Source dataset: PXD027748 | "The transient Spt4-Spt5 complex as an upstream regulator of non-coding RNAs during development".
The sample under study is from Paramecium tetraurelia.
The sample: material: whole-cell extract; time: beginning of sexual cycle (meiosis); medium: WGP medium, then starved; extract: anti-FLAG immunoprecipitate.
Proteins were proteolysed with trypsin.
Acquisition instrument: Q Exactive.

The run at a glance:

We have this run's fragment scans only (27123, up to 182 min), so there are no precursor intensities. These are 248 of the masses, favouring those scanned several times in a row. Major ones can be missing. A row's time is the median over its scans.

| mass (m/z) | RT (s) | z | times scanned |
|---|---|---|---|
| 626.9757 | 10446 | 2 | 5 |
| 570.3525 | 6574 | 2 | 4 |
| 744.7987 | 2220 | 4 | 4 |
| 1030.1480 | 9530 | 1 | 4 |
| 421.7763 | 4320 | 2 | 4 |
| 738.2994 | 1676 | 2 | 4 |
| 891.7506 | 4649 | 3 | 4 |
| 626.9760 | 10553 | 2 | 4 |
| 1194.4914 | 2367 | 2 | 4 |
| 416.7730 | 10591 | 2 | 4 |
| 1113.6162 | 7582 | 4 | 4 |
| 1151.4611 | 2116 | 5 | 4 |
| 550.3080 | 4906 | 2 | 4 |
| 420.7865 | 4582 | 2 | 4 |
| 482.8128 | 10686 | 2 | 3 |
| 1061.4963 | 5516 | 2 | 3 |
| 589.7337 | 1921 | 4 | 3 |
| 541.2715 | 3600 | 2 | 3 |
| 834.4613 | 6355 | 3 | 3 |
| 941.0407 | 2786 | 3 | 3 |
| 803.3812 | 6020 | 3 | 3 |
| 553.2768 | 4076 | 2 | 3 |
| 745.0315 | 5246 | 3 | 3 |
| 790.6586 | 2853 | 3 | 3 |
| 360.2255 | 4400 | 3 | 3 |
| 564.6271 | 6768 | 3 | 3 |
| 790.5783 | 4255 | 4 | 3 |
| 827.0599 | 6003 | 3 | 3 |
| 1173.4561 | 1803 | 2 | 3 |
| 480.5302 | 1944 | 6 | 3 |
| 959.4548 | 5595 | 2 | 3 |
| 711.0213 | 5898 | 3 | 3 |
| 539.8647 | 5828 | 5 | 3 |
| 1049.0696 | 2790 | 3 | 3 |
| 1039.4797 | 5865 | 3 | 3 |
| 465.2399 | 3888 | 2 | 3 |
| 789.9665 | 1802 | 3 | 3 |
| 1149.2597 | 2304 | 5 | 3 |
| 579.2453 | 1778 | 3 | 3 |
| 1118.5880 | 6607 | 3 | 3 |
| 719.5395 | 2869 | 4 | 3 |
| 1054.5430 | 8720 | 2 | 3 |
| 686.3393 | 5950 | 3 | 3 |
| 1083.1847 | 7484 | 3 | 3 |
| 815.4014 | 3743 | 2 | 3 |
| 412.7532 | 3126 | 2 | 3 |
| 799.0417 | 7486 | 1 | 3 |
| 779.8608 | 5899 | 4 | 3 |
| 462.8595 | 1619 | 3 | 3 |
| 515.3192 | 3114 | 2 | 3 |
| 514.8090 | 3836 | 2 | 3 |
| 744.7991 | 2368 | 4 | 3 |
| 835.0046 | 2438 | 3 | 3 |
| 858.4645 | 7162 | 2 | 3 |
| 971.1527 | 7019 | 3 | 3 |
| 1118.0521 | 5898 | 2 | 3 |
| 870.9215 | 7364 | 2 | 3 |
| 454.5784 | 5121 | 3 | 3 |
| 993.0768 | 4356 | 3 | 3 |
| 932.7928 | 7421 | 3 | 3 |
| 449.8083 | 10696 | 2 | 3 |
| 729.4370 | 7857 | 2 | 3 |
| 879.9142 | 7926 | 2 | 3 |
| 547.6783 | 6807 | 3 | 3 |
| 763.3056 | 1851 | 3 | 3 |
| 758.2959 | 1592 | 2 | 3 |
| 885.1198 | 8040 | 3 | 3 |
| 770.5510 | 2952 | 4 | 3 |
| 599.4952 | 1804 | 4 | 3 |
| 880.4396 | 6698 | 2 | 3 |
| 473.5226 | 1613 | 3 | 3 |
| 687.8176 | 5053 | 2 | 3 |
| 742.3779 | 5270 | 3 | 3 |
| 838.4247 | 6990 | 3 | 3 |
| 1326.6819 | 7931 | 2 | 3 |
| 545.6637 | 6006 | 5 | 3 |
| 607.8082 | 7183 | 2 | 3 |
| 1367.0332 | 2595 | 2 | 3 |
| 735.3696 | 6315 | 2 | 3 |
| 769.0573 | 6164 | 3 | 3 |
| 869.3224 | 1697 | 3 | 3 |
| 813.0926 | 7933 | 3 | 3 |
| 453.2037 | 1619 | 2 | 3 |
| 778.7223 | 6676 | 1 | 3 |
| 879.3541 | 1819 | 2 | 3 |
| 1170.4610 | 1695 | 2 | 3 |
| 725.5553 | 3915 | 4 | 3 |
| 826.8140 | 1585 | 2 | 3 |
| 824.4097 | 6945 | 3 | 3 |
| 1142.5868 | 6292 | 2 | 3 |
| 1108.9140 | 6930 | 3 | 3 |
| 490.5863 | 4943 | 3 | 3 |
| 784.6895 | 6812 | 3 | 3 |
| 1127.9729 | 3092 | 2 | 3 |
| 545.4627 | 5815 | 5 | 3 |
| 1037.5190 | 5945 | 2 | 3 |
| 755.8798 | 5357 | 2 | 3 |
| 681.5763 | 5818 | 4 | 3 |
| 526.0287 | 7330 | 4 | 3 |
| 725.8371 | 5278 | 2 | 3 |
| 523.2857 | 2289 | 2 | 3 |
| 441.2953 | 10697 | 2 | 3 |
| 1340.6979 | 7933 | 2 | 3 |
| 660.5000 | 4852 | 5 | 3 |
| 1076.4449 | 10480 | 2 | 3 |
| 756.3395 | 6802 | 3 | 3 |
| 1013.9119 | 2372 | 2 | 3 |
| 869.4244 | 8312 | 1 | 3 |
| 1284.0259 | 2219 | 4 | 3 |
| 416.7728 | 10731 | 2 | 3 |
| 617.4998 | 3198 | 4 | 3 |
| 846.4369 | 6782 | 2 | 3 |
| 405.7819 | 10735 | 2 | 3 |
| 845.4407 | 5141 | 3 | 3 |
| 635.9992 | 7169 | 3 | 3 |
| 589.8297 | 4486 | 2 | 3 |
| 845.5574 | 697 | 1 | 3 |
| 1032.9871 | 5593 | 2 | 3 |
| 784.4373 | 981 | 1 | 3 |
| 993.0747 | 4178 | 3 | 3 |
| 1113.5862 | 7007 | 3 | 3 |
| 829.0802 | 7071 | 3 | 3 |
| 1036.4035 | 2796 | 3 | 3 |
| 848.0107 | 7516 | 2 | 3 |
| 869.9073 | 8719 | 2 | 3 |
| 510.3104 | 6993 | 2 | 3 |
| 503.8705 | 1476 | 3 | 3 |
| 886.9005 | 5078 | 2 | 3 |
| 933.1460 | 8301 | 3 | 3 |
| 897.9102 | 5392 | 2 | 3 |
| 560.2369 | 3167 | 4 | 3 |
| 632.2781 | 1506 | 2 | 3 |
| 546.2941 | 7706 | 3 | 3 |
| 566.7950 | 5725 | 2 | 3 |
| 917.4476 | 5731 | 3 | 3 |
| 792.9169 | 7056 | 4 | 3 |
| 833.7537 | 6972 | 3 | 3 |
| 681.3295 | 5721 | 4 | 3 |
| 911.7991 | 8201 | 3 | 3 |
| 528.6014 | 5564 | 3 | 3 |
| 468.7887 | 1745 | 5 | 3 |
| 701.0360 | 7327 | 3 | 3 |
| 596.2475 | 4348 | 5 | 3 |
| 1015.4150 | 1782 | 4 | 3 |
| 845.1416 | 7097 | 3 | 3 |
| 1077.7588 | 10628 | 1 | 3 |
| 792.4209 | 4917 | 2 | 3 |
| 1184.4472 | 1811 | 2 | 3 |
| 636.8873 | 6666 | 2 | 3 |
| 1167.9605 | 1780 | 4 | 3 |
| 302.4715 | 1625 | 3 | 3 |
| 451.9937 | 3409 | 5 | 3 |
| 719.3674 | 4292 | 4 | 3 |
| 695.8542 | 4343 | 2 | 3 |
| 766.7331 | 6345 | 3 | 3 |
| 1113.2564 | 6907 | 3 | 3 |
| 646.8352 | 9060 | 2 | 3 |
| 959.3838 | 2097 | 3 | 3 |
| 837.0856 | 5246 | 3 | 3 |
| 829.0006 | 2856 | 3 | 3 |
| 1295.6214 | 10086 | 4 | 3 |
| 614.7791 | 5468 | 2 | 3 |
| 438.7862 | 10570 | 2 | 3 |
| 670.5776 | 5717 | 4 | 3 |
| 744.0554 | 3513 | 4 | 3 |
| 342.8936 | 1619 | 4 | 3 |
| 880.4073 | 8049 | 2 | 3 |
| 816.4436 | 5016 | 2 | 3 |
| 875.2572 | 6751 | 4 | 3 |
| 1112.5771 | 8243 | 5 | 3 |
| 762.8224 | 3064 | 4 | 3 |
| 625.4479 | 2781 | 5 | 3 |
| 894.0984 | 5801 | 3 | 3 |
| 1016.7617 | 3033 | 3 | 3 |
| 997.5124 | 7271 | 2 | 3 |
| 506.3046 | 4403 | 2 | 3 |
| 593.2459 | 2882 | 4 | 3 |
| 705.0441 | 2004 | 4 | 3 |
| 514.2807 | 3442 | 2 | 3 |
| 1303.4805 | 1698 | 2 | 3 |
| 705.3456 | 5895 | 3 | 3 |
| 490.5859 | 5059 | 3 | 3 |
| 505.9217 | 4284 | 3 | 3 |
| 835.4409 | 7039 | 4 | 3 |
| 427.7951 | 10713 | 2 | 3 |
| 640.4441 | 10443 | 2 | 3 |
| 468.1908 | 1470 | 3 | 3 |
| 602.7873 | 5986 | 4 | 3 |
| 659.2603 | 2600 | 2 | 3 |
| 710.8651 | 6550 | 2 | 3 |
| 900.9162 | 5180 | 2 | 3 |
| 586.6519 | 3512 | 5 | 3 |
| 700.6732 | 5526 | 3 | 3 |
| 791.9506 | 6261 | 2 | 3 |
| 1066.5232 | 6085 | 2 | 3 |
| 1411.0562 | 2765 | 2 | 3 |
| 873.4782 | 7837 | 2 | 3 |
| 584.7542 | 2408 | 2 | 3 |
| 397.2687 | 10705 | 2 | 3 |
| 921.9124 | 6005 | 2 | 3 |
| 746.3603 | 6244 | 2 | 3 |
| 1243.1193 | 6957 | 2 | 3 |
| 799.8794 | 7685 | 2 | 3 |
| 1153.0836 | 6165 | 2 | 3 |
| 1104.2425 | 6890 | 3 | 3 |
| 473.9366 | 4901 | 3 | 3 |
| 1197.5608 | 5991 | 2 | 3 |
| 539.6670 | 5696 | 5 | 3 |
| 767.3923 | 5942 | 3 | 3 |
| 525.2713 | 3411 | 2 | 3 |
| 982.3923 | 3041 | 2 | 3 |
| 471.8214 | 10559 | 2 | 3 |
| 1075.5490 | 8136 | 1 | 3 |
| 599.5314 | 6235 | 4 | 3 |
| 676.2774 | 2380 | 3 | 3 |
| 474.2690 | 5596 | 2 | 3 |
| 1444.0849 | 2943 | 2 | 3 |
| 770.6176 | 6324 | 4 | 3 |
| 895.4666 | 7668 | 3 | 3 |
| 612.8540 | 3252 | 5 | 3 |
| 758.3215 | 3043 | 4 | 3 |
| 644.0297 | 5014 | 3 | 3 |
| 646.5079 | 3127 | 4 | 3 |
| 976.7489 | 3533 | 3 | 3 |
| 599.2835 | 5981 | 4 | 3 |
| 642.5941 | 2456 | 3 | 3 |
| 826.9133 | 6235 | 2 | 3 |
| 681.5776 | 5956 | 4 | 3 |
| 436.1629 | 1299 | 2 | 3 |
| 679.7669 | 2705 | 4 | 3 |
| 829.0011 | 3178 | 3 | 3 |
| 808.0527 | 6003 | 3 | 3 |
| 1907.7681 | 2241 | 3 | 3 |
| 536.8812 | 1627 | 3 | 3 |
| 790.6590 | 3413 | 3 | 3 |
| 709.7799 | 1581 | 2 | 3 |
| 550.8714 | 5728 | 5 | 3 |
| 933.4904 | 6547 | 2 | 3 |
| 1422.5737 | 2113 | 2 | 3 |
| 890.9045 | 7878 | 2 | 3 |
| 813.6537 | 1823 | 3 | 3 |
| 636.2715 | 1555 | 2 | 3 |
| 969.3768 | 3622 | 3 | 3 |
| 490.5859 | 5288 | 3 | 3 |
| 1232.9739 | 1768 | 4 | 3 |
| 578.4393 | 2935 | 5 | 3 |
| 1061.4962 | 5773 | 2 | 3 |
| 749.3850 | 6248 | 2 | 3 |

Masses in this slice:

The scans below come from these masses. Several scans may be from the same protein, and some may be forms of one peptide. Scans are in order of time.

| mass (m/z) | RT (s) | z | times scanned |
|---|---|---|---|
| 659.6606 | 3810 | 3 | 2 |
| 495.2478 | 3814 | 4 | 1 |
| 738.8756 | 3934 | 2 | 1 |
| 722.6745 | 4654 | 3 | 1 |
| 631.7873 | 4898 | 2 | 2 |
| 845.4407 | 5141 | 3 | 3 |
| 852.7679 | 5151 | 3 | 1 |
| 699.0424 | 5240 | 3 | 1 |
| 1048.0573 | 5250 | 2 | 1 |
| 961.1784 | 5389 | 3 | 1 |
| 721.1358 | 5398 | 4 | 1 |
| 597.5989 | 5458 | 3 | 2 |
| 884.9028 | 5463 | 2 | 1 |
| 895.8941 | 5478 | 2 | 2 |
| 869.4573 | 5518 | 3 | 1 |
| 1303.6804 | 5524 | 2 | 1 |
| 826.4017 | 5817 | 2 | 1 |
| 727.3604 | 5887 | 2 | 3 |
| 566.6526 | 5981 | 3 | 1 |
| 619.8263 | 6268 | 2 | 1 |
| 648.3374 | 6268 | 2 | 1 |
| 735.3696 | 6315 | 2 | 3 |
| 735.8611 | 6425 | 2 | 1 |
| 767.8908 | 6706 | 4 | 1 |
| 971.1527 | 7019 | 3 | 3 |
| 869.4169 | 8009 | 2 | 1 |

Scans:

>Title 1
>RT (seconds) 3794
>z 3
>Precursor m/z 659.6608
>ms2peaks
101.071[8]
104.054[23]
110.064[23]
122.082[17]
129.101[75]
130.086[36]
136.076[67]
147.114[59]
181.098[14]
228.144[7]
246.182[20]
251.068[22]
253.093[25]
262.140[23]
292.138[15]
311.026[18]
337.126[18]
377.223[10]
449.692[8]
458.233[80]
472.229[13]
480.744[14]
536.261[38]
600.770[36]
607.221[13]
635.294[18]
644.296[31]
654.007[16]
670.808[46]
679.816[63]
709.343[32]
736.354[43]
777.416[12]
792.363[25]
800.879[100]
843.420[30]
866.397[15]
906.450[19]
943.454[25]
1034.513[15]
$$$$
Proposed peptides:
  YQFRNPHQESALEMVK (confidence 99%)
Source protein: chorismate synthase (GSPATT00016892001, A0DHI8)
Ion assignments: 101.071: imm Q; 104.054: imm M; 129.101: y1-H2O; 130.086: y1-NH3; 136.076: imm Y; 147.114: y1; 246.182: y2; 377.223: y3; 472.229: b7++; 536.261: b8++; 600.770: b9++; 635.294: b10-H2O++; 644.296: b10++; 670.808: b11-H2O++; 679.816: b11++; 709.343: b5; 736.354: b12++; 777.416: y7; 792.363: b13-NH3++; 800.879: b13++; 843.420: y14++; 866.397: b14++; 906.450: y8; 943.454: b7; 1034.513: y9

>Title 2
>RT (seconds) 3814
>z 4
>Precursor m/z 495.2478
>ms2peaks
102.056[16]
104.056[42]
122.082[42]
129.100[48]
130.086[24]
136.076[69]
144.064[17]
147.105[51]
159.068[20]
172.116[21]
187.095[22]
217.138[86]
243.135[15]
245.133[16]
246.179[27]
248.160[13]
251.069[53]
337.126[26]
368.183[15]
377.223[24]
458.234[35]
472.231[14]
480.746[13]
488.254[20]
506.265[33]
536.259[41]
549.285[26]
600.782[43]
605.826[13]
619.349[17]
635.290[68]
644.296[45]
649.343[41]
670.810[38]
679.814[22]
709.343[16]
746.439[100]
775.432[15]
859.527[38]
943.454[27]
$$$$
Proposed peptides:
  YQFRNPHQESALEMVK as its M+1 isotope (confidence 99%)
Source protein: chorismate synthase (GSPATT00016892001, A0DHI8)
Ion assignments: 102.056: imm E; 130.086: y1-NH3; 136.076: imm Y; 243.135: int. LE; 246.179: y2; 377.223: y3; 472.231: b7++; 488.254: y4-H2O; 506.265: y4; 536.259: b8++; 600.782: b9++; 619.349: y5; 635.290: b10-H2O++; 644.296: b10++; 670.810: b11-H2O++; 679.814: b11++; 709.343: b5; 943.454: b7

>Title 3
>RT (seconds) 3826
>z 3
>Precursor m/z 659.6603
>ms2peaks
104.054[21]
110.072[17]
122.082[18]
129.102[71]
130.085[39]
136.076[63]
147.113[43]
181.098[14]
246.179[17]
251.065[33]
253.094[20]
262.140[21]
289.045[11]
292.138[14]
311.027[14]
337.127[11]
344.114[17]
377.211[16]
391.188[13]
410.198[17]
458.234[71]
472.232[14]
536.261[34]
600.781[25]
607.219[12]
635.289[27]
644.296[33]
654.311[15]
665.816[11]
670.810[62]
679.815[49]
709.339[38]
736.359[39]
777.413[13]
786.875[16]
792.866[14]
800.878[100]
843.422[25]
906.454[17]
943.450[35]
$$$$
Same precursor as scan 1. The peaks in common include scan 1's b11++, b12++, b13++, y1, y2, y7, y8 and y14++.
Proposed peptides:
  YQFRNPHQESALEMVK (confidence 99%)
Source protein: chorismate synthase (GSPATT00016892001, A0DHI8)
Ion assignments: 104.054: imm M; 110.072: imm H; 129.102: y1-H2O; 130.085: y1-NH3; 136.076: imm Y; 147.113: y1; 246.179: y2; 472.232: b7++; 536.261: b8++; 600.781: b9++; 635.289: b10-H2O++; 644.296: b10++; 670.810: b11-H2O++; 679.815: b11++; 709.339: b5; 736.359: b12++; 777.413: y7; 800.878: b13++; 843.422: y14++; 906.454: y8; 943.450: b7

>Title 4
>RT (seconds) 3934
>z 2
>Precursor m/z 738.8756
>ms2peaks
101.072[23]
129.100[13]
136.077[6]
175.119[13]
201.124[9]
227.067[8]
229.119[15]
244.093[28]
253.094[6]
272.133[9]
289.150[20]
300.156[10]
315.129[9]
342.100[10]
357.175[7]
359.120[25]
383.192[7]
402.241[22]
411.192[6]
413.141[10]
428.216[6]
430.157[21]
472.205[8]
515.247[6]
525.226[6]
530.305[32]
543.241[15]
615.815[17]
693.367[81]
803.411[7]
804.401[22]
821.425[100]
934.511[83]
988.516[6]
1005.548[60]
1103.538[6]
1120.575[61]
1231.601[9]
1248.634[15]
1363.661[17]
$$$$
Proposed peptides:
  IDQDALQYQLNR (confidence 99%)
Source protein: chorismate synthase (GSPATT00016892001, A0DHI8)
Ion assignments: 101.072: imm Q; 136.077: imm Y; 175.119: y1; 201.124: a2; 229.119: b2; 244.093: int. DQ; 272.133: y2-NH3; 300.156: int. DAL; 315.129: int. QDA; 357.175: b3; 359.120: int. DQD; 428.216: int. QDAL; 430.157: int. DQDA; 472.205: b4; 515.247: a5; 525.226: b5-H2O; 530.305: y4; 543.241: b5; 615.815: y10-H2O++; 693.367: y5; 804.401: y6-NH3; 821.425: y6; 934.511: y7; 988.516: y8-NH3; 1005.548: y8; 1103.538: y9-NH3; 1120.575: y9; 1231.601: y10-NH3; 1248.634: y10; 1363.661: y11

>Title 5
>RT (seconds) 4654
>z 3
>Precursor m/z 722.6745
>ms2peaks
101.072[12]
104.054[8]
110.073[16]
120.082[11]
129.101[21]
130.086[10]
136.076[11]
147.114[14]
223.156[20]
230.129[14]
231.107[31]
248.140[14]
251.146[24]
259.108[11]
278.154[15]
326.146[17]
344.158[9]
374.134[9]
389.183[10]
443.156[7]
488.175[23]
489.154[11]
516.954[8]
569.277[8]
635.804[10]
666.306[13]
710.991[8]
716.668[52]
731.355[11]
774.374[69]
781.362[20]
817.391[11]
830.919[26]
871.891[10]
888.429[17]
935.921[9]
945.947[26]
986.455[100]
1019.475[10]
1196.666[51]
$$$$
Proposed peptides:
  QFDDIPRPGHADFTYQMK (confidence 99%)
Source protein: chorismate synthase (GSPATT00016892001, A0DHI8)
Ion assignments: 101.072: a1; 104.054: imm M; 110.073: imm H; 120.082: imm F; 129.101: y1-H2O; 130.086: y1-NH3; 136.076: imm Y; 147.114: y1; 248.140: a2; 259.108: b2-NH3; 278.154: y2; 374.134: b3-NH3; 389.183: y3-NH3; 488.175: b4-H2O; 489.154: b4-NH3; 569.277: y4; 666.306: b12-H2O++; 716.668: p-H2O+++; 774.374: y13++; 817.391: y6; 830.919: y14++; 871.891: b15-H2O++; 888.429: y15++; 935.921: b16-H2O++; 945.947: y16++; 1019.475: y17++

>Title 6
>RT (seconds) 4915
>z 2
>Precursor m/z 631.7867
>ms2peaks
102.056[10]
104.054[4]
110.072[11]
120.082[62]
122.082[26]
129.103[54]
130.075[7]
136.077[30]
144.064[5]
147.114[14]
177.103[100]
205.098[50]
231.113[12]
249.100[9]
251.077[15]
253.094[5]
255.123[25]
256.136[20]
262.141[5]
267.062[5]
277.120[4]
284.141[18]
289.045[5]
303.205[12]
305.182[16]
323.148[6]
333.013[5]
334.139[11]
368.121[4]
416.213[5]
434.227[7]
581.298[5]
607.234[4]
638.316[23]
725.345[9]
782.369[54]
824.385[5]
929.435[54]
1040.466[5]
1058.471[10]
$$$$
Proposed peptides:
  GFEFGSGFEGTK (confidence 99%)
Source protein: chorismate synthase (GSPATT00016892001, A0DHI8)
Ion assignments: 102.056: imm E; 120.082: imm F; 129.103: y1-H2O; 147.114: y1; 177.103: a2; 205.098: b2; 277.120: int. FE; 305.182: y3; 334.139: b3; 416.213: y4-H2O; 434.227: y4; 581.298: y5; 638.316: y6; 725.345: y7; 782.369: y8; 929.435: y9; 1040.466: y10-H2O; 1058.471: y10

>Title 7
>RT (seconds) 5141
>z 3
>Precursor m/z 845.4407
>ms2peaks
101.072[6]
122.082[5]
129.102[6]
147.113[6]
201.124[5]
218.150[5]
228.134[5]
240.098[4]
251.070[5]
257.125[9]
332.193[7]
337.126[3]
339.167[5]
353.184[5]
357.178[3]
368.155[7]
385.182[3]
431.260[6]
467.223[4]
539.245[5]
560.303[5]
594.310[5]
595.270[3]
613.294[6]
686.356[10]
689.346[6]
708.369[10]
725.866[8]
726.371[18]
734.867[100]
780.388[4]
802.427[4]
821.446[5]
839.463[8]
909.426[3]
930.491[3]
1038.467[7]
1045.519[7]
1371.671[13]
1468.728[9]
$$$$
Proposed peptides:
  EVQQQLILNPPTQDQIEEVNAK (confidence 99%)
Source protein: chorismate synthase (GSPATT00016892001, A0DHI8)
Ion assignments: 101.072: imm Q; 129.102: y1-H2O; 147.113: y1; 201.124: a2; 218.150: y2; 228.134: int. VQ; 257.125: int. QQ; 332.193: y3; 339.167: b3-H2O; 357.178: b3; 385.182: int. QQQ; 431.260: y4; 467.223: b4-H2O; 539.245: int. PPTQD; 560.303: y5; 613.294: b5; 689.346: y6; 708.369: b6-H2O; 725.866: y13-H2O++; 726.371: b6; 734.867: y13++; 802.427: y7; 821.446: b7-H2O; 839.463: b7; 930.491: y8; 1045.519: y9; 1371.671: y12; 1468.728: y13

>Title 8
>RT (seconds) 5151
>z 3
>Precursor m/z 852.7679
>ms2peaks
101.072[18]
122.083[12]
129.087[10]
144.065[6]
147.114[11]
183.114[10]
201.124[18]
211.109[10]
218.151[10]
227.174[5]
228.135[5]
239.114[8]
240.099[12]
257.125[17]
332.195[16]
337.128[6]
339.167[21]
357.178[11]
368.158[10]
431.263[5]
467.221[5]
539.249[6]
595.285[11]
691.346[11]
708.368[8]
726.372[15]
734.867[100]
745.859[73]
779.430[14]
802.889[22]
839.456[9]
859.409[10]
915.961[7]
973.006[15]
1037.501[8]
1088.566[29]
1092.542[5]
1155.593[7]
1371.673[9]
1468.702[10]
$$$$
Proposed peptides: not identified

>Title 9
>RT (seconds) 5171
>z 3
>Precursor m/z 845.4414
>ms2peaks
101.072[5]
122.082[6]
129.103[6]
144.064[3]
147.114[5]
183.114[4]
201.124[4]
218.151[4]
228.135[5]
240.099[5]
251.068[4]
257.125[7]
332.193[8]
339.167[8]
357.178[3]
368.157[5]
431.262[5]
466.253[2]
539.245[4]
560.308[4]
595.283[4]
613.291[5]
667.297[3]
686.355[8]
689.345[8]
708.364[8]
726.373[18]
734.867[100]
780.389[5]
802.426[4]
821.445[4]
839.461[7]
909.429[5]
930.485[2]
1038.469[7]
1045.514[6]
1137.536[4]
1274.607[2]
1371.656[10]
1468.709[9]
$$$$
Same precursor as scan 7. Recurring here: that scan's y5, y6, y7, y8, y9, y12, y13 and y13++.
Proposed peptides:
  EVQQQLILNPPTQDQIEEVNAK (confidence 99%)
Source protein: chorismate synthase (GSPATT00016892001, A0DHI8)
Ion assignments: 101.072: imm Q; 129.103: y1-H2O; 147.114: y1; 201.124: a2; 218.151: y2; 228.135: int. VQ; 257.125: int. QQ; 332.193: y3; 339.167: b3-H2O; 357.178: b3; 431.262: y4; 539.245: int. PPTQD; 560.308: y5; 595.283: b5-H2O; 613.291: b5; 689.345: y6; 708.364: b6-H2O; 726.373: b6; 734.867: y13++; 802.426: y7; 821.445: b7-H2O; 839.461: b7; 930.485: y8; 1045.514: y9; 1274.607: y11; 1371.656: y12; 1468.709: y13

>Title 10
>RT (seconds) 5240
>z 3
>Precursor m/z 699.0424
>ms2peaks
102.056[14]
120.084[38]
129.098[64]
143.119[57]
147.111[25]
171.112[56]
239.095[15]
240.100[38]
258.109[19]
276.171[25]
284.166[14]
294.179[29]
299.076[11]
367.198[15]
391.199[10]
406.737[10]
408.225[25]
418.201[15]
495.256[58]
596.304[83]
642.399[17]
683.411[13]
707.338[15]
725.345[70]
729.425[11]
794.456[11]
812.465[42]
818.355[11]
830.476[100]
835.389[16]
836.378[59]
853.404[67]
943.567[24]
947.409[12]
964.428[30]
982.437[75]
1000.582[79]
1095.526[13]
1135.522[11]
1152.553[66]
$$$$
Proposed peptides:
  VAFKPVSTIGLEQETSNFK (confidence 99%)
Source protein: chorismate synthase (GSPATT00016892001, A0DHI8)
Ion assignments: 102.056: imm E; 143.119: a2; 147.111: y1; 171.112: b2; 258.109: int. EQ; 276.171: y2-H2O; 294.179: y2; 391.199: y3-NH3; 406.737: b8-H2O++; 408.225: y3; 418.201: y7-H2O++; 495.256: y4; 596.304: y5; 642.399: b6; 707.338: y6-H2O; 725.345: y6; 729.425: b7; 812.465: b8-H2O; 830.476: b8; 835.389: y7-H2O; 836.378: y7-NH3; 853.404: y7; 943.567: b9; 964.428: y8-H2O; 982.437: y8; 1000.582: b10; 1095.526: y9; 1135.522: y10-NH3; 1152.553: y10

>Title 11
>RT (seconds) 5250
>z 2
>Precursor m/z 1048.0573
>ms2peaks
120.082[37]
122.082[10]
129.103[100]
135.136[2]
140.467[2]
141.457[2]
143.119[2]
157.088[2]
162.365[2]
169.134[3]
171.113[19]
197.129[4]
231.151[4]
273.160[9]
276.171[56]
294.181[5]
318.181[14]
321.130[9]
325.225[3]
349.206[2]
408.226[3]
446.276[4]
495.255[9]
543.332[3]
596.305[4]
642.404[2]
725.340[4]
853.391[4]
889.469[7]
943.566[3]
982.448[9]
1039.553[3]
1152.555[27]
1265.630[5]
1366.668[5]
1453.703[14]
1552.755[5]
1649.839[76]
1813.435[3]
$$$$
The same neutral mass as scan 10, at another charge and at about the same time. Shared peaks include that scan's y2, y3, y4, y5, y6, y7, y8 and y10.
Proposed peptides:
  VAFKPVSTIGLEQETSNFK (confidence 99%)
Source protein: chorismate synthase (GSPATT00016892001, A0DHI8)
Ion assignments: 120.082: imm F; 129.103: y1-H2O; 143.119: a2; 169.134: int. PV-CO; 171.113: b2; 197.129: int. PV; 276.171: y2-H2O; 294.181: y2; 318.181: b3; 325.225: int. KPV; 408.226: y3; 446.276: b4; 495.255: y4; 543.332: b5; 596.305: y5; 642.404: b6; 725.340: y6; 853.391: y7; 889.469: y16++; 943.566: b9; 982.448: y8; 1039.553: p-NH3++; 1152.555: y10; 1265.630: y11; 1366.668: y12; 1453.703: y13; 1552.755: y14; 1649.839: y15

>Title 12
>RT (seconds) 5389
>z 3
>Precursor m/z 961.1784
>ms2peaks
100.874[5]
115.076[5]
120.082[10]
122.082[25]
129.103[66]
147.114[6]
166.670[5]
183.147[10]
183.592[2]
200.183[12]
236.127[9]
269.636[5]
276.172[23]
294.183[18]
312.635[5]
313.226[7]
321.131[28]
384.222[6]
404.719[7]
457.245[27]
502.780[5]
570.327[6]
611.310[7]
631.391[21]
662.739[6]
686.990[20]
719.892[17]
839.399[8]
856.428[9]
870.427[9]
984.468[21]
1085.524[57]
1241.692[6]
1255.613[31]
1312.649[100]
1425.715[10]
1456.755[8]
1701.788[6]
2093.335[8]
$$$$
Proposed peptides:
  FKNLKPITNNAGGTLGGITNGENIYFK (confidence 99%)
Source protein: chorismate synthase (GSPATT00016892001, A0DHI8)
Ion assignments: 120.082: imm F; 129.103: y1-H2O; 147.114: y1; 276.172: b2; 294.183: y2; 457.245: y3; 570.327: y4; 611.310: int. PITNNA; 631.391: b5; 719.892: b14-H2O++; 856.428: y17++; 870.427: y7; 984.468: y8; 1085.524: y9; 1241.692: b11; 1255.613: y11; 1312.649: y12; 1425.715: y13

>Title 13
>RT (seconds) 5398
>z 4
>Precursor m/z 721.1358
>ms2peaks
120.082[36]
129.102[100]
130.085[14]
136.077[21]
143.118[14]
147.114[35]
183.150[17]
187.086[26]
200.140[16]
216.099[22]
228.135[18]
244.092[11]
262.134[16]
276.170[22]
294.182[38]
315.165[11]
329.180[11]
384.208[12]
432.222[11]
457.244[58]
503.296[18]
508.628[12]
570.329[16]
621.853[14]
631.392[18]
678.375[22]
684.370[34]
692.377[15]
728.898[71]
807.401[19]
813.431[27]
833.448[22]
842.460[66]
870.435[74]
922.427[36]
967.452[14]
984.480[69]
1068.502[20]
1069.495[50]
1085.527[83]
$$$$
Same neutral mass as scan 12, at another charge and at about the same time. Shared peaks include scan 12's b5, y1, y2, y3, y4, y7, y8 and y9.
Proposed peptides:
  FKNLKPITNNAGGTLGGITNGENIYFK (confidence 99%)
Source protein: chorismate synthase (GSPATT00016892001, A0DHI8)
Ion assignments: 120.082: imm F; 129.102: y1-H2O; 130.085: y1-NH3; 136.077: imm Y; 147.114: y1; 200.140: int. NL-CO; 216.099: int. TN; 228.135: int. NL; 244.092: int. EN; 276.170: b2; 294.182: y2; 329.180: int. ITN; 457.244: y3; 503.296: b4; 570.329: y4; 631.392: b5; 678.375: b13++; 684.370: y5; 728.898: b14++; 842.460: b17++; 870.435: y7; 967.452: y8-NH3; 984.480: y8; 1068.502: y9-NH3; 1085.527: y9

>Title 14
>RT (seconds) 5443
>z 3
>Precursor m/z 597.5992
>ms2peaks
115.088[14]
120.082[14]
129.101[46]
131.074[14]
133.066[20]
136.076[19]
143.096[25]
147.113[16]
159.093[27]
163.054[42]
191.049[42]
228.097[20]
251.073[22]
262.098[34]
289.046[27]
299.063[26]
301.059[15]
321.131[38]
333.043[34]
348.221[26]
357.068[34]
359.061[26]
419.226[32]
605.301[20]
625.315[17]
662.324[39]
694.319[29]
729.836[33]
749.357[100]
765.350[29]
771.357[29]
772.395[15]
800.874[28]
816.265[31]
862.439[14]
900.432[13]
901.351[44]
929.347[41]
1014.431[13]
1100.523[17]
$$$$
Proposed peptides:
  SCAAAGTECLISGWGNTK with a sodium ion in place of a proton (+21.982 Da); the site is not settled (confidence 90%)
Source protein: Trypsin (P00761, Sus scrofa), a common contaminant
Ion assignments: 129.101: y1-H2O; 147.113: y1; 159.093: imm W; 163.054: a2; 191.049: b2; 419.226: y4; 605.301: y5; 662.324: y6; 694.319: y13++; 729.836: y14++; 749.357: y7; 765.350: y15++; 800.874: y16++; 816.265: b9; 862.439: y8; 901.351: a10; 929.347: b10

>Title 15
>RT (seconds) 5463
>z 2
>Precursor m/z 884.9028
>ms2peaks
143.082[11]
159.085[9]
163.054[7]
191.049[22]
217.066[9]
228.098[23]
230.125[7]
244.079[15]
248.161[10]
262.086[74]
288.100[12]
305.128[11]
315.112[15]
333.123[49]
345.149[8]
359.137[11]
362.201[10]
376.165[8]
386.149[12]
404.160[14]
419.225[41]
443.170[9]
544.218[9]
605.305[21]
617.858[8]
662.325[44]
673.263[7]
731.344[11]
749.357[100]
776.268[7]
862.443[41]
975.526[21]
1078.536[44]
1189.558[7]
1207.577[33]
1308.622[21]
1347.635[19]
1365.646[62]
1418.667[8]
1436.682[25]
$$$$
Relative to scan 14, this peptide measures about 21.98 Da lighter. The peaks in common include that scan's b2, y4, y5, y6, y7 and y8.
Proposed peptides:
  SCAAAGTECLISGWGNTK (confidence 99%)
Source protein: Trypsin (P00761, Sus scrofa), a common contaminant
Ion assignments: 143.082: int. AA; 163.054: a2; 191.049: b2; 248.161: y2; 262.086: b3; 305.128: a4; 315.112: b4-H2O; 333.123: b4; 362.201: y3; 376.165: a5; 386.149: b5-H2O; 404.160: b5; 419.225: y4; 443.170: b6-H2O; 544.218: b7-H2O; 605.305: y5; 662.325: y6; 673.263: b8-H2O; 731.344: y7-H2O; 749.357: y7; 776.268: b9-H2O; 862.443: y8; 975.526: y9; 1078.536: y10; 1189.558: y11-H2O; 1207.577: y11; 1308.622: y12; 1347.635: y13-H2O; 1365.646: y13; 1418.667: y14-H2O; 1436.682: y14

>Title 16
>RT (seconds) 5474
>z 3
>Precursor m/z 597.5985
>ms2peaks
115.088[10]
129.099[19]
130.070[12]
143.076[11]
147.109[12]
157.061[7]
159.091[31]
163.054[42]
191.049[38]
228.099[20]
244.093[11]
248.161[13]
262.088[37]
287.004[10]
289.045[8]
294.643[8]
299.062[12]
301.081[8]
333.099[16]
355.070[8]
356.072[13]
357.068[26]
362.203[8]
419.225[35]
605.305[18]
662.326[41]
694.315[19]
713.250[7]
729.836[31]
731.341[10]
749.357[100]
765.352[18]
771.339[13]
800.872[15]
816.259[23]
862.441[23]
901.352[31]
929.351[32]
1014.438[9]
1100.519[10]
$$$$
The same precursor as scan 14. The peaks in common include scan 14's y5, y6, y7, y8, y13++, y14++, y15++ and y16++.
Proposed peptides:
  SCAAAGTECLISGWGNTK plus a sodium ion in place of a proton (+21.982 Da), site not determined (confidence 90%)
Source protein: Trypsin (P00761, Sus scrofa), a common contaminant
Ion assignments: 159.091: imm W; 163.054: a2; 191.049: b2; 248.161: y2; 262.088: b3; 294.643: y5-NH3++; 362.203: y3; 419.225: y4; 605.305: y5; 662.326: y6; 694.315: y13++; 713.250: b8; 729.836: y14++; 731.341: y7-H2O; 749.357: y7; 765.352: y15++; 800.872: y16++; 816.259: b9; 862.441: y8; 901.352: a10; 929.351: b10

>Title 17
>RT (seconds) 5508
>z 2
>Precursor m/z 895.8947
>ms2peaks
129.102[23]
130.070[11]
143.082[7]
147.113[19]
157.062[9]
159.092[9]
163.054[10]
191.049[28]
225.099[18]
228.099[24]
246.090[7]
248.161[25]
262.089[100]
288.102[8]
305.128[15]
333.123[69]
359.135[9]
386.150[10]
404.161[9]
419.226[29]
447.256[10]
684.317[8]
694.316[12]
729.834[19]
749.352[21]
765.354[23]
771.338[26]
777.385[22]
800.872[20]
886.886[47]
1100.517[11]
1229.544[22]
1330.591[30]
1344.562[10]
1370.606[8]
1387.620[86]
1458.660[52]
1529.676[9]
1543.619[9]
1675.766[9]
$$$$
Same neutral mass and time as scan 16, whose b3, y2, y4, y7, y13++, y14++, y15++ and y16++ recur. So it is probably the same peptide, although on its own this scan gives no match.
Proposed peptides: unidentified

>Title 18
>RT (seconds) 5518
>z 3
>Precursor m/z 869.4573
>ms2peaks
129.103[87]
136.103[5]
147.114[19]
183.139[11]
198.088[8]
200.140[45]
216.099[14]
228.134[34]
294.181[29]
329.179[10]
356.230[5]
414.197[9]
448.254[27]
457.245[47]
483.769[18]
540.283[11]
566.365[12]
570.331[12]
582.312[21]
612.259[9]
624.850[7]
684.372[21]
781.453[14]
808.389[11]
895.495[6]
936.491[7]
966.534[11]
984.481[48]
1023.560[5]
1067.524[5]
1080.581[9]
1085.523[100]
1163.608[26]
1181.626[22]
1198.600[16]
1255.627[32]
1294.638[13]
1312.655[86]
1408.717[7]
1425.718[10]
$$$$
Against scan 12, this peptide measures about 275.16 Da lighter. Shared peaks include scan 12's y2, y3, y4, y8, y9, y11, y12 and y13. Shifted by that mass: scan 12's b5 to 356.230 (b3 here), b11 to 966.534 (b9 here).
Proposed peptides:
  NLKPITNNAGGTLGGITNGENIYFK (confidence 99%)
Source protein: chorismate synthase (GSPATT00016892001, A0DHI8)
Ion assignments: 129.103: y1-H2O; 147.114: y1; 198.088: int. TN-H2O; 200.140: a2; 216.099: int. TN; 228.134: b2; 294.181: y2; 356.230: b3; 414.197: int. GENI; 448.254: b8++; 457.245: y3; 483.769: b9++; 566.365: b5; 570.331: y4; 582.312: b12-H2O++; 684.372: y5; 781.453: b7; 895.495: b8; 966.534: b9; 984.481: y8; 1023.560: b10; 1067.524: y9-H2O; 1080.581: b11; 1085.523: y9; 1163.608: b12-H2O; 1181.626: b12; 1198.600: y10; 1255.627: y11; 1294.638: y12-H2O; 1312.655: y12; 1408.717: y13-NH3; 1425.718: y13

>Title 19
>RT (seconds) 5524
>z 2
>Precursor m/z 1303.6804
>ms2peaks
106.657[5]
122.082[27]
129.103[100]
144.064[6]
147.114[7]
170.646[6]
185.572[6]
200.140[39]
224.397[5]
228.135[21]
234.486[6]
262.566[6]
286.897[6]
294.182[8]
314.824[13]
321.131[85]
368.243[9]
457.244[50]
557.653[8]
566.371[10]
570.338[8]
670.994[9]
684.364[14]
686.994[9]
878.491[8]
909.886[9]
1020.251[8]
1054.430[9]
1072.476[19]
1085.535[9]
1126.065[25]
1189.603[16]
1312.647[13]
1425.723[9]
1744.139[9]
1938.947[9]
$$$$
The same neutral mass as scan 18, in a different charge state and at about the same time. Recurring here: that scan's y1, y2, y3, y4, y5, y9, y12 and y13.
Proposed peptides:
  NLKPITNNAGGTLGGITNGENIYFK (confidence 90%)
Source protein: chorismate synthase (GSPATT00016892001, A0DHI8)
Ion assignments: 129.103: y1-H2O; 147.114: y1; 200.140: a2; 228.135: b2; 294.182: y2; 457.244: y3; 566.371: b5; 570.338: y4; 684.364: y5; 1085.535: y9; 1126.065: y22++; 1312.647: y12; 1425.723: y13

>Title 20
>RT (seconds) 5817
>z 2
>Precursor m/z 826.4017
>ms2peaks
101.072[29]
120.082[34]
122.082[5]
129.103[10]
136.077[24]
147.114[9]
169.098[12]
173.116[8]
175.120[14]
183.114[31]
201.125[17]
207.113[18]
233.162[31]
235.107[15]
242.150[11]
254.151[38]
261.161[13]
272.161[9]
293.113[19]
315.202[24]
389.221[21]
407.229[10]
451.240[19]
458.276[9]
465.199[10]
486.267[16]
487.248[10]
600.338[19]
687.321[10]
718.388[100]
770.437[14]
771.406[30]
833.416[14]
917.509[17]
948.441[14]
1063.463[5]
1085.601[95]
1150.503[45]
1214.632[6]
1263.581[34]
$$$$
Proposed peptides:
  FLQLSDDDPAVFER (confidence 99%)
Source protein: 2-oxoglutarate dehydrogenase, mitochondrial (GSPATT00002118001, A0DG23)
Ion assignments: 101.072: imm Q; 120.082: imm F; 175.120: y1; 233.162: a2; 261.161: b2; 389.221: b3; 687.321: y12-H2O++; 718.388: y6; 833.416: y7; 948.441: y8; 1063.463: y9; 1150.503: y10; 1263.581: y11
Likely also present: VTAYEPAFGIIGDPAK/2 at m/z 824.93, with 147.114: y1; 201.125: b2; 272.161: b3; 315.202: y3; 487.248: y5; 600.338: y6; 770.437: y8; 917.509: y9; 1085.601: y11

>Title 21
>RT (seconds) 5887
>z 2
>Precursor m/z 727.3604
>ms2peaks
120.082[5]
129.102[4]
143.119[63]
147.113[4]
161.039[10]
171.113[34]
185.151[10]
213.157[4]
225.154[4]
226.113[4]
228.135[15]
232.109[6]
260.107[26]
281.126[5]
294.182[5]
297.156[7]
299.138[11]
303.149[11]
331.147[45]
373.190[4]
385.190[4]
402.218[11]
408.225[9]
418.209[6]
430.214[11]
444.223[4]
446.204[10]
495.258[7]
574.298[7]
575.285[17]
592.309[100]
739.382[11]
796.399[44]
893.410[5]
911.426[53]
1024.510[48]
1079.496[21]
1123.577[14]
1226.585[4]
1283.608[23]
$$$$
Proposed peptides:
  AVGCVIDGFPSNFK (confidence 99%)
Source protein: chorismate synthase (GSPATT00016892001, A0DHI8)
Ion assignments: 120.082: imm F; 129.102: y1-H2O; 143.119: a2; 147.113: y1; 161.039: int. GC; 171.113: b2; 228.135: b3; 260.107: int. VGC; 294.182: y2; 303.149: a4; 331.147: b4; 373.190: int. GCVI; 402.218: a5; 408.225: y3; 430.214: b5; 446.204: int. FPSN; 495.258: y4; 574.298: y5-H2O; 575.285: y5-NH3; 592.309: y5; 739.382: y6; 796.399: y7; 893.410: y8-H2O; 911.426: y8; 1024.510: y9; 1123.577: y10; 1226.585: y11; 1283.608: y12

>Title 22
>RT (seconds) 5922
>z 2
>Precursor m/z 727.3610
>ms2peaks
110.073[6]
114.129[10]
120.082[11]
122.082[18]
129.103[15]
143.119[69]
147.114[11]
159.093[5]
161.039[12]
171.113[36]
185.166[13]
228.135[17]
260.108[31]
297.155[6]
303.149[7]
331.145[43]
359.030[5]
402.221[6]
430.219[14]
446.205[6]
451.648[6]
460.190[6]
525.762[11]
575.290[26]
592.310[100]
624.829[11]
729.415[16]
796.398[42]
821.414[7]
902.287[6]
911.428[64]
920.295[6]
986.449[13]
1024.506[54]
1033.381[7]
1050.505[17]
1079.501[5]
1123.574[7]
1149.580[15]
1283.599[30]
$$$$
The same precursor as scan 21. The peaks in common include scan 21's b5, y1, y5, y7, y8, y9, y10 and y12.
Proposed peptides:
  AVGCVIDGFPSNFK (confidence 99%)
Source protein: chorismate synthase (GSPATT00016892001, A0DHI8)
Ion assignments: 120.082: imm F; 129.103: y1-H2O; 143.119: a2; 147.114: y1; 161.039: int. GC; 171.113: b2; 228.135: b3; 260.108: int. VGC; 303.149: a4; 331.145: b4; 402.221: a5; 430.219: b5; 446.205: int. FPSN; 575.290: y5-NH3; 592.310: y5; 796.398: y7; 911.428: y8; 1024.506: y9; 1123.574: y10; 1283.599: y12

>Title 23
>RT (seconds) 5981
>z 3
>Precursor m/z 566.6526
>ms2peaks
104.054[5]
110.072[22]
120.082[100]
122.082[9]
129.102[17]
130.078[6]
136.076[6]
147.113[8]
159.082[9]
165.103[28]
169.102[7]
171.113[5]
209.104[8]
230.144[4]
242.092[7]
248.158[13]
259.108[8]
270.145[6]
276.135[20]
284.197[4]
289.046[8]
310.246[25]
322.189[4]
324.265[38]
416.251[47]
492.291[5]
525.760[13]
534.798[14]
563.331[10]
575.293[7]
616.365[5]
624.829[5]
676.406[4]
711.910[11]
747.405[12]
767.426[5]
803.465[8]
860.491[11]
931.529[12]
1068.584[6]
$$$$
Proposed peptides:
  FQAVLAHAIMSIPATK (confidence 99%)
Source protein: chorismate synthase (GSPATT00016892001, A0DHI8)
Ion assignments: 104.054: imm M; 110.072: imm H; 120.082: imm F; 129.102: y1-H2O; 147.113: y1; 171.113: int. AV; 209.104: int. AH; 248.158: y2; 259.108: b2-NH3; 270.145: int. PAT; 276.135: b2; 284.197: int. AVL; 322.189: int. LAH; 416.251: y4; 534.798: y10++; 616.365: y6; 711.910: y14++; 747.405: y7; 767.426: b7; 860.491: y8; 931.529: y9; 1068.584: y10

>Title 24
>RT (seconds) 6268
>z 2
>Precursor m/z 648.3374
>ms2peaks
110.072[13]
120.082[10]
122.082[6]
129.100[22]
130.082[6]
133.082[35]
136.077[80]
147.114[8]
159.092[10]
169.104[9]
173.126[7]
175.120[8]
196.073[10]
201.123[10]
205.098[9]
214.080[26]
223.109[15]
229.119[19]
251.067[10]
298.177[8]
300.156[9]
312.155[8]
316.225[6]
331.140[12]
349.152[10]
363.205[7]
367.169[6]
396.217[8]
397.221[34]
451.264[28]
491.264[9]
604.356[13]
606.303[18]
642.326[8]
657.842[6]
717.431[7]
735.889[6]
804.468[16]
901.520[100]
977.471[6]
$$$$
Proposed peptides:
  GSSYPSLLQCLK (confidence 99%)
Source protein: Trypsin (P00761, Sus scrofa), a common contaminant
Ion assignments: 136.077: imm Y; 147.114: y1; 201.123: int. SL; 214.080: b3-H2O; 298.177: int. PSL; 363.205: y3; 451.264: y8++; 491.264: y4; 604.356: y5; 642.326: int. PSLLQC; 717.431: y6; 804.468: y7; 901.520: y8

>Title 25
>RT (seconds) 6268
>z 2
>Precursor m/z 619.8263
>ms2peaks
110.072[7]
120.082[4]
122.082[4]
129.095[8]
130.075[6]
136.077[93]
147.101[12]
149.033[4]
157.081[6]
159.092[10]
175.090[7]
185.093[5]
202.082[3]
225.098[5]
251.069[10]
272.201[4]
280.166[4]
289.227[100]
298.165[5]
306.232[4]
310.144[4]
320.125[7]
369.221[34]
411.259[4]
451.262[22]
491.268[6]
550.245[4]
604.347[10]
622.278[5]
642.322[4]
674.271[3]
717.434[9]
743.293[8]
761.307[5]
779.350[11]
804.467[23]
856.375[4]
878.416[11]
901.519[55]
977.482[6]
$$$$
Relative to scan 24, the neutral mass is about 57.02 Da lighter. Recurring here: scan 24's y4, y5, y6, y7, y8 and y8++.
Proposed peptides:
  SSYPSLLQCLK (confidence 99%)
Source protein: Trypsin (P00761, Sus scrofa), a common contaminant
Ion assignments: 136.077: imm Y; 185.093: int. PS; 310.144: a3; 320.125: b3-H2O; 411.259: int. PSLL; 451.262: y8++; 491.268: y4; 604.347: y5; 717.434: y6; 804.467: y7; 901.519: y8

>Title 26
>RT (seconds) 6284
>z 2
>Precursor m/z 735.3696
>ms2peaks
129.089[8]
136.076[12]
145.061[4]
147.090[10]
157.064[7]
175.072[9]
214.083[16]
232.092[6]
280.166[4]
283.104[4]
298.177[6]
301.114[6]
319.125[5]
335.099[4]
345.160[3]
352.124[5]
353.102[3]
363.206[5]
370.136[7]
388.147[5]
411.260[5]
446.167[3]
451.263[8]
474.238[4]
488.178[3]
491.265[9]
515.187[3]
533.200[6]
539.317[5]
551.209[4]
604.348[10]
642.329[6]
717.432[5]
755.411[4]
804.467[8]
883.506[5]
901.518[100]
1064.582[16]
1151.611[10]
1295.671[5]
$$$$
Compared with scan 24, this peptide measures about 174.06 Da heavier. Shared peaks include scan 24's y3, y4, y5, y6, y7, y8 and y8++.
Proposed peptides:
  SSGSSYPSLLQCLK (confidence 99%)
Source protein: Trypsin (P00761, Sus scrofa), a common contaminant
Ion assignments: 136.076: imm Y; 145.061: int. SG; 175.072: b2; 214.083: b3-H2O; 232.092: b3; 280.166: int. PSL-H2O; 298.177: int. PSL; 301.114: b4-H2O; 319.125: b4; 345.160: int. LQC; 363.206: y3; 388.147: b5-H2O; 411.260: int. PSLL; 451.263: y8++; 474.238: y4-NH3; 491.265: y4; 539.317: int. PSLLQ; 551.209: b6-H2O; 604.348: y5; 642.329: int. PSLLQC; 717.432: y6; 804.467: y7; 883.506: y8-H2O; 901.518: y8; 1064.582: y9; 1151.611: y10; 1295.671: y12

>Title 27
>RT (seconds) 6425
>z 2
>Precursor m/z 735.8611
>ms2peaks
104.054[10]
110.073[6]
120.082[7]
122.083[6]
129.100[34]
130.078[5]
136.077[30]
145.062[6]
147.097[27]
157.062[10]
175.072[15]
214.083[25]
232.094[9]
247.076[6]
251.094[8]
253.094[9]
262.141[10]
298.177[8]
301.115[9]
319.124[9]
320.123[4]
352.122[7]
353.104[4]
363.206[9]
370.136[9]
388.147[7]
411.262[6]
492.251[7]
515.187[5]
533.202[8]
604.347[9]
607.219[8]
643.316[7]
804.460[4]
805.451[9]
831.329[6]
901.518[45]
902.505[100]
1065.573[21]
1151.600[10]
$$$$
Compared with scan 26, this peptide measures about 0.98 Da heavier. The peaks in common include scan 26's b2, b3, b4 and y3. Moved by the same mass: that scan's y4 to 492.251, y7 to 805.451, y8 to 902.505, y9 to 1065.573.
Proposed peptides:
  SSGSSYPSLLQ(+0.98)CLK (confidence 98%)
Source protein: Trypsin (P00761, Sus scrofa), a common contaminant
Ion assignments: 136.077: imm Y; 145.062: int. SG; 157.062: b2-H2O; 175.072: b2; 214.083: b3-H2O; 232.094: b3; 298.177: int. PSL; 301.115: b4-H2O; 319.124: b4; 363.206: y3; 388.147: b5-H2O; 411.262: int. PSLL; 492.251: y4; 643.316: int. PSLLQ(+0.98)C; 805.451: y7; 902.505: y8; 1065.573: y9

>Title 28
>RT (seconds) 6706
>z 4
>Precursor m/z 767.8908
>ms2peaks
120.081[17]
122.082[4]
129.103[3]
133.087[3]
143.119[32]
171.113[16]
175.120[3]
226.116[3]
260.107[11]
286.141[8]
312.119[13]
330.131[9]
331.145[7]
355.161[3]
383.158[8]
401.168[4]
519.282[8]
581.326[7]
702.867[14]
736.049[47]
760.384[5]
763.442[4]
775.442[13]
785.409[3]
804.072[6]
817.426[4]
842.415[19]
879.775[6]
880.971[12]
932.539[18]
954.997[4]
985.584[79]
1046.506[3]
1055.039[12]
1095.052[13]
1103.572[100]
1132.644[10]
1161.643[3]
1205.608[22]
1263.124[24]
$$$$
Proposed peptides:
  AVGCVIDGFPSNFKIDQDALQYQLNRR as its M+1 isotope (confidence 90%)
Source protein: chorismate synthase (GSPATT00016892001, A0DHI8)
Ion assignments: 120.081: imm F; 143.119: a2; 171.113: b2; 175.120: y1; 260.107: int. VGC; 286.141: int. IDG; 331.145: b4; 581.326: y9++; 702.867: y11++; 736.049: y18+++; 760.384: y12++; 804.072: y20+++; 842.415: y21+++; 880.971: y14++; 1046.506: b11; 1055.039: y17++; 1095.052: y18-NH3++; 1103.572: y18++; 1161.643: y9; 1205.608: y20++; 1263.124: y21++

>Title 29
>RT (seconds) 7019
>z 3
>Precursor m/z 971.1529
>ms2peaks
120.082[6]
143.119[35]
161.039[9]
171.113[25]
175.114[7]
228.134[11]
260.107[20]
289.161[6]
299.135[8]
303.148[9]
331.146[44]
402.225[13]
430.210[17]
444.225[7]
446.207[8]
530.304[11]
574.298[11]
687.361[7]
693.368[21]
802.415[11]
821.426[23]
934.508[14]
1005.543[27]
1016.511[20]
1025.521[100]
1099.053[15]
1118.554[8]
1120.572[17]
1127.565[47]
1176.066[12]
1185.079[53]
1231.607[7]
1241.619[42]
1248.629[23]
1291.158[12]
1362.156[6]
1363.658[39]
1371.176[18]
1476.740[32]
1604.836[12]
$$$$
Against scan 4, the neutral mass is about 1434.70 Da heavier. The peaks in common include scan 4's y4, y5, y6, y7, y8, y9, y10 and y11.
Proposed peptides:
  AVGCVIDGFPSNFKIDQDALQYQLNR (confidence 99%)
Source protein: chorismate synthase (GSPATT00016892001, A0DHI8)
Ion assignments: 120.082: imm F; 143.119: a2; 161.039: int. GC; 171.113: b2; 228.134: b3; 260.107: int. VGC; 289.161: y2; 299.135: int. PSN; 303.148: a4; 331.146: b4; 430.210: b5; 530.304: y4; 574.298: int. PSNFK; 693.368: y5; 821.426: y6; 934.508: y7; 1005.543: y8; 1016.511: y17-H2O++; 1025.521: y17++; 1099.053: y18++; 1118.554: y19-H2O++; 1120.572: y9; 1127.565: y19++; 1176.066: y20-H2O++; 1185.079: y20++; 1231.607: y10-NH3; 1241.619: y21++; 1248.629: y10; 1291.158: y22++; 1362.156: y24-H2O++; 1363.658: y11; 1371.176: y24++; 1476.740: y12; 1604.836: y13

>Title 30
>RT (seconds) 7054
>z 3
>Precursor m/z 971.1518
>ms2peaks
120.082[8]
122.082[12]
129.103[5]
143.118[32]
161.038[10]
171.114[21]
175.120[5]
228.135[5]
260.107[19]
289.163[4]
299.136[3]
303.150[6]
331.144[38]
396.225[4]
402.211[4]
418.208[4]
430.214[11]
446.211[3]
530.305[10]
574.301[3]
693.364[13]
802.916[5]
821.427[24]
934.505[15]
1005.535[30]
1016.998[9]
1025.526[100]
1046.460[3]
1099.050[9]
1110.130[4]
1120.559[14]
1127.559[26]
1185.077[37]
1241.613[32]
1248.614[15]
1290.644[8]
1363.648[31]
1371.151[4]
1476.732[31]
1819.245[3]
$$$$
Same precursor as scan 29. Shared peaks include that scan's y11, y12, y17++, y18++, y19++, y20++, y21++ and y24++.
Proposed peptides:
  AVGCVIDGFPSNFKIDQDALQYQLNR (confidence 99%)
Source protein: chorismate synthase (GSPATT00016892001, A0DHI8)
Ion assignments: 120.082: imm F; 143.118: a2; 161.038: int. GC; 171.114: b2; 175.120: y1; 228.135: b3; 260.107: int. VGC; 289.163: y2; 299.136: int. PSN; 331.144: b4; 430.214: b5; 530.305: y4; 693.364: y5; 802.916: y13++; 821.427: y6; 934.505: y7; 1005.535: y8; 1016.998: y17-NH3++; 1025.526: y17++; 1099.050: y18++; 1120.559: y9; 1127.559: y19++; 1185.077: y20++; 1241.613: y21++; 1248.614: y10; 1363.648: y11; 1371.151: y24++; 1476.732: y12

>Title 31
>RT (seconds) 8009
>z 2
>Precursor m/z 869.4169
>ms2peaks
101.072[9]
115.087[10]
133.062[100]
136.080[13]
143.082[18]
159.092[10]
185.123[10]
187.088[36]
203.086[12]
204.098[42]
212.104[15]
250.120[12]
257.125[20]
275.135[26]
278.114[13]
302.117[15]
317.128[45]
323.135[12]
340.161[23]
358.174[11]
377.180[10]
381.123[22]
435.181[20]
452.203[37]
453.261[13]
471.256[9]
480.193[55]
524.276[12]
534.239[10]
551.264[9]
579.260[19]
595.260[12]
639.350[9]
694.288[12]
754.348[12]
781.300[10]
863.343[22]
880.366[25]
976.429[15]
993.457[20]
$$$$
Proposed peptides:
  VCNYVN(+0.98)WIQQTIAAN (confidence 98%)
Source protein: Trypsin (P00761, Sus scrofa), a common contaminant
Ion assignments: 101.072: imm Q; 115.087: int. AA-CO; 133.062: y1; 143.082: int. AA; 159.092: imm W; 203.086: b2; 204.098: y2; 250.120: int. NY-CO; 257.125: y3-H2O; 275.135: y3; 278.114: int. NY; 302.117: int. N(+0.98)W; 317.128: b3; 340.161: int. QQT-H2O; 358.174: int. QQT; 377.180: int. NYV; 381.123: int. CNY; 471.256: y5-H2O; 480.193: b4; 551.264: a5; 579.260: b5; 694.288: b6; 863.343: b7-NH3; 880.366: b7; 976.429: b8-NH3; 993.457: b8

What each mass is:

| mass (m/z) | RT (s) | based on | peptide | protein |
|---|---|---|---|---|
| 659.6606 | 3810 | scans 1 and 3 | YQFRNPHQESALEMVK | chorismate synthase (A0DHI8) |
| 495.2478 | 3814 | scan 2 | YQFRNPHQESALEMVK as its M+1 isotope | chorismate synthase (A0DHI8) |
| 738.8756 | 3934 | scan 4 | IDQDALQYQLNR | chorismate synthase (A0DHI8) |
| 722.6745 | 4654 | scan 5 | QFDDIPRPGHADFTYQMK | chorismate synthase (A0DHI8) |
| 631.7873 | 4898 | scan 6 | GFEFGSGFEGTK | chorismate synthase (A0DHI8) |
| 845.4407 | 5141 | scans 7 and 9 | EVQQQLILNPPTQDQIEEVNAK | chorismate synthase (A0DHI8) |
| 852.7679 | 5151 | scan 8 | unknown | - |
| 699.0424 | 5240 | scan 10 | VAFKPVSTIGLEQETSNFK | chorismate synthase (A0DHI8) |
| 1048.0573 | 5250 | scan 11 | VAFKPVSTIGLEQETSNFK | chorismate synthase (A0DHI8) |
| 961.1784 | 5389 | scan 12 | FKNLKPITNNAGGTLGGITNGENIYFK | chorismate synthase (A0DHI8) |
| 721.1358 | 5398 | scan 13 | FKNLKPITNNAGGTLGGITNGENIYFK | chorismate synthase (A0DHI8) |
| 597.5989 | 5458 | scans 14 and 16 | SCAAAGTECLISGWGNTK plus a sodium ion in place of a proton (+21.982 Da), site not determined | Trypsin (P00761) of Sus scrofa, a contaminant |
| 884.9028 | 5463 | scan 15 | SCAAAGTECLISGWGNTK | Trypsin (P00761) of Sus scrofa, a contaminant |
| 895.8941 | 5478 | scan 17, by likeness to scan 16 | SCAAAGTECLISGWGNTK, carrying a sodium ion in place of a proton (+21.982 Da) at an undetermined site | Trypsin (P00761) of Sus scrofa, a contaminant |
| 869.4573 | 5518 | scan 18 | NLKPITNNAGGTLGGITNGENIYFK | chorismate synthase (A0DHI8) |
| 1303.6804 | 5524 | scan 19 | NLKPITNNAGGTLGGITNGENIYFK | chorismate synthase (A0DHI8) |
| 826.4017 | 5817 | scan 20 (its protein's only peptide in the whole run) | FLQLSDDDPAVFER | 2-oxoglutarate dehydrogenase, mitochondrial (A0DG23) (rests on one peptide) |
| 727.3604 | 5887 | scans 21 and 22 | AVGCVIDGFPSNFK | chorismate synthase (A0DHI8) |
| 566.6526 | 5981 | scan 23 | FQAVLAHAIMSIPATK | chorismate synthase (A0DHI8) |
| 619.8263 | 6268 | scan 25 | SSYPSLLQCLK | Trypsin (P00761) of Sus scrofa, a contaminant |
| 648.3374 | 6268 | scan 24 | GSSYPSLLQCLK | Trypsin (P00761) of Sus scrofa, a contaminant |
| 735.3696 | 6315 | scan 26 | SSGSSYPSLLQCLK | Trypsin (P00761) of Sus scrofa, a contaminant |
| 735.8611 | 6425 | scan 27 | SSGSSYPSLLQ(+0.98)CLK | Trypsin (P00761) of Sus scrofa, a contaminant |
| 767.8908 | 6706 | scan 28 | AVGCVIDGFPSNFKIDQDALQYQLNRR as its M+1 isotope | chorismate synthase (A0DHI8) |
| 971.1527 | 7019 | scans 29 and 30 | AVGCVIDGFPSNFKIDQDALQYQLNR | chorismate synthase (A0DHI8) |
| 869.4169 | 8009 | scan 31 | VCNYVN(+0.98)WIQQTIAAN | Trypsin (P00761) of Sus scrofa, a contaminant |

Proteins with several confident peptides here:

- Scans 1, 2, 3, 4, 5, 6, 7, 9, 10, 11, 12, 13, 18, 19, 21, 22, 23, 28, 29 and 30: 12 peptides of chorismate synthase (GSPATT00016892001, A0DHI8). These scans cover residues 20-46, 96-113, 166-203, 238-265 and 275-320 of its 362 residues.
- Scans 14, 15, 16, 24, 25, 26, 27 and 31: 5 peptides of Trypsin (P00761, Sus scrofa), a common contaminant. These scans cover residues 116-147 and 217-231 of its 231 residues.